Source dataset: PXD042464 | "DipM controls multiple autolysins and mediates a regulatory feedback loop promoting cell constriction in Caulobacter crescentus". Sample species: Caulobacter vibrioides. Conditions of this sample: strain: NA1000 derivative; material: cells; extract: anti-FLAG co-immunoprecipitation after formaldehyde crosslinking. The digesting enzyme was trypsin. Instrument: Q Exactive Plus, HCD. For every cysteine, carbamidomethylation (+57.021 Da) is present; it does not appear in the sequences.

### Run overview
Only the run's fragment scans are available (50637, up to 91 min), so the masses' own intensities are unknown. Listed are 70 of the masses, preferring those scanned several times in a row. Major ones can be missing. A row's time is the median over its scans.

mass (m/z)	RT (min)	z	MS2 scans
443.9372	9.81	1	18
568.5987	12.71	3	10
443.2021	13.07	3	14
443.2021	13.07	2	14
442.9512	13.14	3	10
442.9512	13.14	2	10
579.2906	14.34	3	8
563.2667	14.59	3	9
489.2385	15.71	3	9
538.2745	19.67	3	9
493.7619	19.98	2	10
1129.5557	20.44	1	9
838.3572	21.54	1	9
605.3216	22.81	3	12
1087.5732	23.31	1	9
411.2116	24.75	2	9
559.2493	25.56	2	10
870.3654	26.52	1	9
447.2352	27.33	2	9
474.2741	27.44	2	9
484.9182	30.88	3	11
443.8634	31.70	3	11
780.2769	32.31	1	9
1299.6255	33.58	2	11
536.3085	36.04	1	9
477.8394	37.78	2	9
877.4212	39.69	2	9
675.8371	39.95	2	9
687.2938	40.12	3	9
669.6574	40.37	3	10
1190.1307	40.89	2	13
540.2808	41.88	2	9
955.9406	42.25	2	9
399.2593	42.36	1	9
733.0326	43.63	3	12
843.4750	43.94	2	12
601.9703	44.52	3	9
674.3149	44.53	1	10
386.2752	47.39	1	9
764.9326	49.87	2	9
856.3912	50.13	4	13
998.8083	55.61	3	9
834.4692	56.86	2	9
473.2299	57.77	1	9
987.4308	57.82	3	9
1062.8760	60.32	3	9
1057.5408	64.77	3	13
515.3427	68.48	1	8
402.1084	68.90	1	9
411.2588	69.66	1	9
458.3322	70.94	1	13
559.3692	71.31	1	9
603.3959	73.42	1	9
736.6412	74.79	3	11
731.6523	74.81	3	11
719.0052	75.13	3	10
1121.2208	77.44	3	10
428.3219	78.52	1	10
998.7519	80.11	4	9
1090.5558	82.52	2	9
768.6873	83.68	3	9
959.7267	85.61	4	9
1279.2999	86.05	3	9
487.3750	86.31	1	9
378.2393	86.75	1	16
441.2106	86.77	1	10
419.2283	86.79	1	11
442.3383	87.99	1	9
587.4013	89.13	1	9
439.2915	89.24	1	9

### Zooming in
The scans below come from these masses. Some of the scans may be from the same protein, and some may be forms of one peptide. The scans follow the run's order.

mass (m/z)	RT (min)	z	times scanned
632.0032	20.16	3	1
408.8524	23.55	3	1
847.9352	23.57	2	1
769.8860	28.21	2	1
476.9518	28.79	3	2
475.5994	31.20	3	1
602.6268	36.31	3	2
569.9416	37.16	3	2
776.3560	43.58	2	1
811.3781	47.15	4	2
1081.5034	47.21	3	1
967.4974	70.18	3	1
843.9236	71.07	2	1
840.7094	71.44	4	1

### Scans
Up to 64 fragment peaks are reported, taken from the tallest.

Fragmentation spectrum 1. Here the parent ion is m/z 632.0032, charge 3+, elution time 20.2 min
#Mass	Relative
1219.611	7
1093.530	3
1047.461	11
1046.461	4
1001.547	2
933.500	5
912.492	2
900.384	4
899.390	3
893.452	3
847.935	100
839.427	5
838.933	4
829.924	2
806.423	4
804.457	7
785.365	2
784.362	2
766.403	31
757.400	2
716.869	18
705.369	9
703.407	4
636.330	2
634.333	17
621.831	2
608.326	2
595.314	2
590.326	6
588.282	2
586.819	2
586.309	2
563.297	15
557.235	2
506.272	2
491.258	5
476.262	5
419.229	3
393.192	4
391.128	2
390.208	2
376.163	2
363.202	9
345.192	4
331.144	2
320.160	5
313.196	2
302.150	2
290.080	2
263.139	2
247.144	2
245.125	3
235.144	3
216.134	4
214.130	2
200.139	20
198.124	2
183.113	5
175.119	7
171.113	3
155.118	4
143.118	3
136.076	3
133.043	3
Fragment ions:
175.12,y1 +R
393.19,y3 +MS
506.27,y4 +L
563.30,y5 +G
634.33,y6 +A
705.37,y7 +A
806.42,y8 +T
893.45,y9 +S
1219.61,y13
716.87,y15++ +GR
766.40,y16++ +V
847.94,y17++ +Y
608.33,y18+++ +K
200.14,b2 +AK
363.20,b3 +Y
1001.55,b10
595.31,b12++ +ST
245.13,y2-NH3
376.16,y3-NH3
757.40,y16-H2O++
838.93,y17-H2O++
839.43,y17-NH3++
183.11,b2-NH3
345.19,b3-H2O
586.31,b12-H2O++
621.83,b13-H2O++
214.13,internal GR
235.14,internal YV-CO
263.14,internal YV
313.20,internal VGR
320.16,internal YVG
476.26,internal YVGR
136.08,Imm-Y
Sequence: AKYVGRPASASTAAGLMSR (almost certain, 99%)
Likely also present: VACETLVTTNR, charge 2, m/z 632.32; its peaks: b2 171.11, b3 331.14, y3 390.21, y4 491.26, y5 590.33, y6 703.41, y7 804.46, y8 933.50, y9 1093.53

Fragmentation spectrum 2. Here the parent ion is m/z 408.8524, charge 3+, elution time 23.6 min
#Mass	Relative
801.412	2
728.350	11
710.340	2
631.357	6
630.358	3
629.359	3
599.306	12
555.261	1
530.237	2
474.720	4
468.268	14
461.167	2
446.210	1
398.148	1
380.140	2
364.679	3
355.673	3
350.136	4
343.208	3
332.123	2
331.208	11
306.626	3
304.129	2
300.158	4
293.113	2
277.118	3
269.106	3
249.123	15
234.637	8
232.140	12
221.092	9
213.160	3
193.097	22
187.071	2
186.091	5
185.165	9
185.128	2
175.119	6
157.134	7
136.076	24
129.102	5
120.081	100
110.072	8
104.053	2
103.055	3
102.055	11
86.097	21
Fragment ions:
175.12,y1 +R
232.14,y2 +G
331.21,y3 +V
468.27,y4 +H
234.64,y4++
599.31,y5 +M
300.16,y5++
728.35,y6 +E
364.68,y6++
446.21,y7++ +Y
474.72,y8++ +G
277.12,b2 +FE
710.34,y6-H2O
355.67,y6-H2O++
530.24,y9-H2O++
249.12,a2
187.07,internal EG
193.10,internal GY-CO
221.09,internal GY
269.11,internal MH
293.11,internal YE
332.12,internal EGY-H2O
350.14,internal EGY
380.14,internal EMH-H2O
398.15,internal EMH
102.06,Imm-E
104.05,Imm-M
110.07,Imm-H
120.08,Imm-F
136.08,Imm-Y
Sequence: FEGYEMHVGR (almost certain, 99%)

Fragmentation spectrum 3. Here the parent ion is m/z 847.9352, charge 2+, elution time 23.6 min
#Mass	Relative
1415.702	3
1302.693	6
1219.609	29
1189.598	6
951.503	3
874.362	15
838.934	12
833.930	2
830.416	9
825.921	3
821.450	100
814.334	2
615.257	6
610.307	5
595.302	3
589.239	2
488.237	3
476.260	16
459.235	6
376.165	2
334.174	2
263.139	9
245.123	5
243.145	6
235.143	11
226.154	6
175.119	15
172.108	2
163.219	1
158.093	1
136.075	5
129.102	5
Fragment ions:
175.12,y1 +R
1219.61,y13
610.31,y13++
263.14,b2 +YV
476.26,b4 +GR
1189.60,b13
595.30,b13++
1302.69,b14 +L
158.09,y1-NH3
245.12,y2-NH3
376.17,y3-NH3
459.24,b4-NH3
1415.70,b15-H2O
235.14,a2
838.93,precursor-H2O++
136.08,Imm-Y
Sequence: YVGRPASASTAAGLMSR (highly likely, 90%)

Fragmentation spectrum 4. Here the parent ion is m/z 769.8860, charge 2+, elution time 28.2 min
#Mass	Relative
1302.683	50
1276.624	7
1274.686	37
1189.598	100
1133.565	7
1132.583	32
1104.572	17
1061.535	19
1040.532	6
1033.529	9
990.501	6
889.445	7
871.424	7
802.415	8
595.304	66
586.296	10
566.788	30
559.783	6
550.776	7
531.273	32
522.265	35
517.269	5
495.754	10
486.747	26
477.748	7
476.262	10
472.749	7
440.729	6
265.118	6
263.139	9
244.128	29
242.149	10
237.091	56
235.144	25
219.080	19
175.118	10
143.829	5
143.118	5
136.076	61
Compared with scan 3, the neutral mass is about 156.10 Da lighter. Shared peaks include scan 3's b2, b4, b13, b13++ and b14.
Fragment ions:
237.09,y2 +MS
1276.62,y14
263.14,b2 +YV
476.26,b4 +GR
802.42,b8
889.45,b9 +S
990.50,b10 +T
495.75,b10++
1061.54,b11 +A
531.27,b11++
1132.58,b12 +A
566.79,b12++
1189.60,b13 +G
595.30,b13++
1302.68,b14 +L
219.08,y2-H2O
486.75,b10-H2O++
522.27,b11-H2O++
586.30,b13-H2O++
235.14,a2
1274.69,a14
242.15,internal AGL
244.13,internal TAA
136.08,Imm-Y
Sequence: YVGRPASASTAAGLMS (almost certain, 99%)

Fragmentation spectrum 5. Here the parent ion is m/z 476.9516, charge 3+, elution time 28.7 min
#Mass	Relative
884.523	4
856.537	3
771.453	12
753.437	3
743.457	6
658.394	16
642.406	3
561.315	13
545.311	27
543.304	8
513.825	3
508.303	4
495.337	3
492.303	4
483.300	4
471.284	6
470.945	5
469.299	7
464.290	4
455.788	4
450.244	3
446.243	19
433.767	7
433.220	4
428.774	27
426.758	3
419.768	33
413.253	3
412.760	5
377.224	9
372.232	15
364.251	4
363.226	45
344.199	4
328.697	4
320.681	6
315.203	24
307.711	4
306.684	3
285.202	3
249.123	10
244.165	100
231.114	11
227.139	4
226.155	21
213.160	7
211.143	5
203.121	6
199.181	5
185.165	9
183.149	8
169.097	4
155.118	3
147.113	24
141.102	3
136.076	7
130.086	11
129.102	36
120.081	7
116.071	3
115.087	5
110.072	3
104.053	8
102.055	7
Fragment ions:
147.11,y1 +K
244.17,y2 +P
315.20,y3 +A
446.24,y4 +M
545.31,y5 +V
658.39,y6 +I
433.22,b3 +EFR
561.32,b4 +K
771.45,b6 +PL
492.30,b8++ +IV
129.10,y1-H2O
130.09,y1-NH3
226.16,y2-H2O
227.14,y2-NH3
543.30,b4-H2O
320.68,b5-H2O++
753.44,b6-H2O
377.22,b6-H2O++
433.77,b7-H2O++
483.30,b8-H2O++
102.06,a1
249.12,a2
743.46,a6
470.95,precursor-H2O+++
141.10,internal AP-CO
169.10,internal AP
183.15,internal PL-CO
185.17,internal IV-CO
203.12,internal VM-CO
211.14,internal PL
213.16,internal IV
231.11,internal VM
285.20,internal RK
344.20,internal IVM
495.34,internal RKPL
104.05,Imm-M
120.08,Imm-F
Sequence: EFRKPLIVMAPK (almost certain, 99%)

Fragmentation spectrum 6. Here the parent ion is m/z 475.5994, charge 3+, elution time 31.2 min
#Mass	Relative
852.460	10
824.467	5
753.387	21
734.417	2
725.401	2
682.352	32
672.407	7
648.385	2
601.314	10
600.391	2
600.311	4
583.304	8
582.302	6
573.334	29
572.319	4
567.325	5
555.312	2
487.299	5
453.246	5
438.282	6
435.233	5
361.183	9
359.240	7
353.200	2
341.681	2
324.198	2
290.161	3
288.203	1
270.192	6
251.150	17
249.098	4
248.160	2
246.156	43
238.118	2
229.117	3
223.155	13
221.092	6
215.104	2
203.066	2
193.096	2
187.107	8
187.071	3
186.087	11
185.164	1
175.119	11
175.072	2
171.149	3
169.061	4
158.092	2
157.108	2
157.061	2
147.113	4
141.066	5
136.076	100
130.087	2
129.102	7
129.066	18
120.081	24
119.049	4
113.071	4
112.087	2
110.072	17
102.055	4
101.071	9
Fragment ions:
175.12,y1 +R
246.16,y2 +A
361.18,y3 +D
573.33,y5 +VL
672.41,y6 +V
270.19,b2 +RL
438.28,b4 +PA
567.33,b5 +E
682.35,b6 +D
341.68,b6++
753.39,b7 +A
852.46,b8 +V
157.11,y1-H2O
158.09,y1-NH3
824.47,a8
102.06,Imm-E
112.09,Imm-R-NH3
Sequence: RLPAEDAVVLDAR (almost certain, 99%)

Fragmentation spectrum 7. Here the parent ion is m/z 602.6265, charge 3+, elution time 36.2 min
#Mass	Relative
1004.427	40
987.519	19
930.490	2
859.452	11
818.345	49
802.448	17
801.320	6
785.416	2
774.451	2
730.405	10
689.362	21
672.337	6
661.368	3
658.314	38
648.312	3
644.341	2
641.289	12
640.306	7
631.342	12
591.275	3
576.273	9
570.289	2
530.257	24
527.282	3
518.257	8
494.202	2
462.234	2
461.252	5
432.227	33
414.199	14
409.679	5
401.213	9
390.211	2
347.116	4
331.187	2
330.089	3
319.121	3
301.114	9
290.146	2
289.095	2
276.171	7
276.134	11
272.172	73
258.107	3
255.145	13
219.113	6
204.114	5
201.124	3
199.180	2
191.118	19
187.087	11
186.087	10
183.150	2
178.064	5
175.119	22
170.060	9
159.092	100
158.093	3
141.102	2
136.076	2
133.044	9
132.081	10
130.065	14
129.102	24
Fragment ions:
175.12,y1 +R
272.17,y2 +P
401.21,y3 +E
530.26,y4 +E
658.31,y5 +Q
818.35,y6 +C
409.68,y6++
1004.43,y7 +W
276.17,b2 +FK
390.21,b3 +N
461.25,b4 +A
576.27,b5 +D
689.36,b6 +L
802.45,b7 +I
158.09,y1-NH3
255.15,y2-NH3
640.31,y5-H2O
641.29,y5-NH3
801.32,y6-NH3
494.20,y7-NH3++
672.34,b6-NH3
785.42,b7-NH3
661.37,a6
774.45,a7
186.09,internal NA
258.11,internal QE
289.10,internal CQ
301.11,internal NAD
319.12,internal WC-CO
347.12,internal WC
414.20,internal NADL
133.04,Imm-C(cam)
159.09,Imm-W
Sequence: FKNADLIWCQEEPR (almost certain, 99%)

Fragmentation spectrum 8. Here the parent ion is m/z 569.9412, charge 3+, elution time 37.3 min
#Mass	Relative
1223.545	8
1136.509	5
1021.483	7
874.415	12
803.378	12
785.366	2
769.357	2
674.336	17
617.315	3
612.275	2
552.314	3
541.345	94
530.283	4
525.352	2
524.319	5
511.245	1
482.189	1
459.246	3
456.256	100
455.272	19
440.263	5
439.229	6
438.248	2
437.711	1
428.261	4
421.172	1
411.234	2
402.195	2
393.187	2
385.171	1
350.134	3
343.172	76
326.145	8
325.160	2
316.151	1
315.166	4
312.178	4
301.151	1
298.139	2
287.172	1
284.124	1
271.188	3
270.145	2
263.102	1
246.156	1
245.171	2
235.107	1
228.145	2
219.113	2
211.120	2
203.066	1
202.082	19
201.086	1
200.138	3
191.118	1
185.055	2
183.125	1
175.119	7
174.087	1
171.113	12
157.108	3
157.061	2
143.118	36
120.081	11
Fragment ions:
175.12,y1 +R
312.18,y2 +H
459.25,y3 +F
530.28,y4 +A
617.32,y5 +S
674.34,y6 +G
803.38,y7 +E
402.20,y7++
874.42,y8 +A
437.71,y8++
1021.48,y9 +F
511.25,y9++
1136.51,y10 +D
1223.55,y11 +S
612.28,y11++
769.36,y14++ +SNL
171.11,b2 +AV
157.11,y1-H2O
785.37,y7-H2O
393.19,y7-H2O++
143.12,a2
298.14,internal LSD-H2O
301.15,internal VSN
315.17,internal SNL
316.15,internal LSD
350.13,internal SDF
421.17,internal SDFA
120.08,Imm-F
Sequence: AVSNLSDFAEGSAFHR (almost certain, 99%)

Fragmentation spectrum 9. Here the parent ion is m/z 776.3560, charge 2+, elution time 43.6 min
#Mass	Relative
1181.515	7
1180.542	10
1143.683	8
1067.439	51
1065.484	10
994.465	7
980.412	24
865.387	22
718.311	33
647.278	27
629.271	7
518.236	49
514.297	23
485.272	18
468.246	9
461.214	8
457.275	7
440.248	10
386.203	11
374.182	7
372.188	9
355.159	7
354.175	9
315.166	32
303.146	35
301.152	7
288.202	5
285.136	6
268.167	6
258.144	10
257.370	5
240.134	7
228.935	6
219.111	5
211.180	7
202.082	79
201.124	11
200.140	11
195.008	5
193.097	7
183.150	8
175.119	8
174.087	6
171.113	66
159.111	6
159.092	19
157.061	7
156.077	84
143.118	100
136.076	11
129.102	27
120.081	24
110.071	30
Compared with scan 8, the neutral mass is about 156.10 Da lighter. Recurring here: that scan's b2. Moved by the same mass: scan 8's y2 to 156.08 (y1 here), y3 to 303.15 (y2 here), y4 to 374.18 (y3 here), y5 to 461.21 (y4 here), y6 to 518.24 (y5 here).
Fragment ions:
156.08,y1 +H
303.15,y2 +F
374.18,y3 +A
461.21,y4 +S
518.24,y5 +G
647.28,y6 +E
718.31,y7 +A
865.39,y8 +F
980.41,y9 +D
1067.44,y10 +S
171.11,b2 +AV
258.14,b3 +S
372.19,b4 +N
485.27,b5 +L
285.14,y2-H2O
629.27,y6-H2O
240.13,b3-H2O
354.18,b4-H2O
355.16,b4-NH3
468.25,b5-NH3
143.12,a2
457.28,a5
174.09,internal SN-CO
201.12,internal LS
202.08,internal SN
219.11,internal FA
301.15,internal VSN
315.17,internal SNL
110.07,Imm-H
120.08,Imm-F
Sequence: AVSNLSDFAEGSAFH (almost certain, 99%)

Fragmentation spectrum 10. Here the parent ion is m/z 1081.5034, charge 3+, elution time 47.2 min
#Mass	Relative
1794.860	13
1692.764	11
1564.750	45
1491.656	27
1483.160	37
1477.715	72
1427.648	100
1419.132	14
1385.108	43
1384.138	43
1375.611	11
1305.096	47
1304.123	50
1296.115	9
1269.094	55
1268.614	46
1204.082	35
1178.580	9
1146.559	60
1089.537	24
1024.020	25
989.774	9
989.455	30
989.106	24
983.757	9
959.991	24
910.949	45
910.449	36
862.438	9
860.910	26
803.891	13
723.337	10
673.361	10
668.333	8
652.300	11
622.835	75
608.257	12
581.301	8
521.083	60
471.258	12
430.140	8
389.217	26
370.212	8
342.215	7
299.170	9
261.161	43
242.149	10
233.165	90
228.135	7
Fragment ions:
622.84,y10++
673.36,y11++ +T
803.89,y13++ +CT
860.91,y14++ +N
910.45,y15++ +V
959.99,y16++ +V
1024.02,y17++ +Q
1089.54,y18++ +M
1146.56,y19++ +N
1204.08,y20++ +D
1268.61,y21++ +E
1304.12,y22++ +A
1384.14,y23++ +C
1427.65,y24++ +S
1491.66,y25++ +Q
261.16,b2 +FL
389.22,b3 +Q
1375.61,y23-NH3++
1419.13,y24-NH3++
1483.16,y25-NH3++
233.17,a2
242.15,internal LQ
910.95,y15++ isotope
Sequence: FLQSCAEDNMQVVNCTTPANYFHALRR (almost certain, 99%)
Likely also present: GAVAATQSPAMDIQVASNFER, charge 2, m/z 1082.03; its peaks: b3 228.14, b4 299.17, b5 370.21, b6 471.26, y10 1178.58, y13 1477.72, y14 1564.75

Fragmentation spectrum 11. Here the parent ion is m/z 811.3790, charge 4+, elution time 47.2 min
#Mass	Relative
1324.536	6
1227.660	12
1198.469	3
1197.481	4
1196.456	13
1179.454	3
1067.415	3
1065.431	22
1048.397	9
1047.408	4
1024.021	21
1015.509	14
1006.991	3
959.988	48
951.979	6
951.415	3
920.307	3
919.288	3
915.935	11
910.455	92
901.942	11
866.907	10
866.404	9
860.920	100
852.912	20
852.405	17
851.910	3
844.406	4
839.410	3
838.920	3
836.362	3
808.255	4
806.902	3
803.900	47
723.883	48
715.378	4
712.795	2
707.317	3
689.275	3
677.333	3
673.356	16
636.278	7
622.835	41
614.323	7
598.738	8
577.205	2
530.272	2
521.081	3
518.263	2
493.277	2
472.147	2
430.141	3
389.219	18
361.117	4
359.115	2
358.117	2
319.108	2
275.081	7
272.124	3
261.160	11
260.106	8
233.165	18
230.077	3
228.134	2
The same neutral mass as scan 10, at another charge and at about the same time. The peaks in common include scan 10's b3, y10++, y11++, y13++, y14++, y15++, y16++ and y17++.
Fragment ions:
622.84,y10++
673.36,y11++ +T
723.88,y12++ +T
803.90,y13++ +C
860.92,y14++ +N
910.46,y15++ +V
959.99,y16++ +V
1024.02,y17++ +Q
261.16,b2 +FL
389.22,b3 +Q
636.28,b5 +SC
707.32,b6 +A
836.36,b7 +E
1065.43,b9 +DN
1324.54,b11 +MQ
530.27,y8-NH3++
614.32,y10-NH3++
715.38,y12-NH3++
851.91,y14-H2O++
852.41,y14-NH3++
901.94,y15-NH3++
1015.51,y17-NH3++
1048.40,b9-NH3
1179.45,b10-NH3
233.17,a2
228.13,internal QV
230.08,internal DN
260.11,internal MQ
275.08,internal NC
319.11,internal SCA
361.12,internal CAE
852.91,y14-NH3++ isotope
Sequence: FLQSCAEDNMQVVNCTTPANYFHALRR (almost certain, 99%)

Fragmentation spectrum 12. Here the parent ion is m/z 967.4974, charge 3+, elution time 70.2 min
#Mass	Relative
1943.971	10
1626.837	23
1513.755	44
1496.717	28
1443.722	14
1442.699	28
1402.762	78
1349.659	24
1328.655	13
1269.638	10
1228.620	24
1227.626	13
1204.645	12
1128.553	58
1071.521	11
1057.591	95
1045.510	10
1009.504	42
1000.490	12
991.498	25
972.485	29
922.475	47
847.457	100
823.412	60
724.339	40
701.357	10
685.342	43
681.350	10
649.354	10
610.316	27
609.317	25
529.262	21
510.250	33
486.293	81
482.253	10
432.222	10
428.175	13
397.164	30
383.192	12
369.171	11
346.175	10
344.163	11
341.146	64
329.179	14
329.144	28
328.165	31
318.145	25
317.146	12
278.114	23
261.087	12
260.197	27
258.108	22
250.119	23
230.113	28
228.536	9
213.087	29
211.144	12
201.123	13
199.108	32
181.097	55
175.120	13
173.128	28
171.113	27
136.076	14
Fragment ions: none
Sequence: unknown

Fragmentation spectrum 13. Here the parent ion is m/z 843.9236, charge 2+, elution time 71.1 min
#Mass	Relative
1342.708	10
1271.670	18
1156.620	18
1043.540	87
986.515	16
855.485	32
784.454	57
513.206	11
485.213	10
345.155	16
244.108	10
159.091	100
Fragment ions:
784.45,y7
855.49,y8 +A
986.52,y9 +M
1043.54,y10 +G
1156.62,y11 +L
1271.67,y12 +D
1342.71,y13 +A
345.16,b3 +TGW
513.21,b5-H2O
244.11,internal GW
159.09,Imm-W
Sequence: TGWADLGMAPWLAAAR (highly likely, 90%)

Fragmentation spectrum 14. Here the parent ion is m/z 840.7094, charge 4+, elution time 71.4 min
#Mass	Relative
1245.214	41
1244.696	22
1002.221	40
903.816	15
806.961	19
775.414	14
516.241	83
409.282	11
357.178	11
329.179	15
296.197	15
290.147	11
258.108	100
Fragment ions:
290.15,y2 +DR
516.24,y4 +PE
775.41,y22+++
258.11,b3 +AAD
357.18,b4 +V
296.20,internal VPV
409.28,internal PVVL
Sequence: AADVPVVLVGDIDRGHVIAALVGAHAVLDPEDR (about even, 60%)

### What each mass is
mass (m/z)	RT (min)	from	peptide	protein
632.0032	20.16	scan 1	AKYVGRPASASTAAGLMSR	sucA
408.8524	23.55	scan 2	FEGYEMHVGR	cobQ
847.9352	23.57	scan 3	YVGRPASASTAAGLMSR	sucA
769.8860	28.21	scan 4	YVGRPASASTAAGLMS	sucA
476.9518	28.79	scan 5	EFRKPLIVMAPK	sucA
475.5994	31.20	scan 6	RLPAEDAVVLDAR	cobQ
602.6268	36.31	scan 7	FKNADLIWCQEEPR	sucA
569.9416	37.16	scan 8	AVSNLSDFAEGSAFHR	sucA
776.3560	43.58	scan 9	AVSNLSDFAEGSAFH	sucA
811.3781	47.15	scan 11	FLQSCAEDNMQVVNCTTPANYFHALRR	sucA
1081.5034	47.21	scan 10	FLQSCAEDNMQVVNCTTPANYFHALRR	sucA
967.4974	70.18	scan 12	no label	-
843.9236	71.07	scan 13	TGWADLGMAPWLAAAR	cobQ
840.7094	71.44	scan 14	AADVPVVLVGDIDRGHVIAALVGAHAVLDPEDR (uncertain)	cobQ, if the peptide is right

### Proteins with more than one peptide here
- Scans 1, 3, 4, 5, 7, 8, 9, 10 and 11: 8 peptides of 2-oxoglutarate dehydrogenase E1 component (sucA, A0A0H3C4B5). These scans cover residues 779-805, 810-821, 829-844, 916-929 and 955-973 of its 987 residues.
- Scans 2, 6 and 13: 3 peptides of Cobyric acid synthase (cobQ, A0A0H3C8A6). These scans cover residues 215-243 and 386-395 of its 484 residues. Scan 14 may belong here too.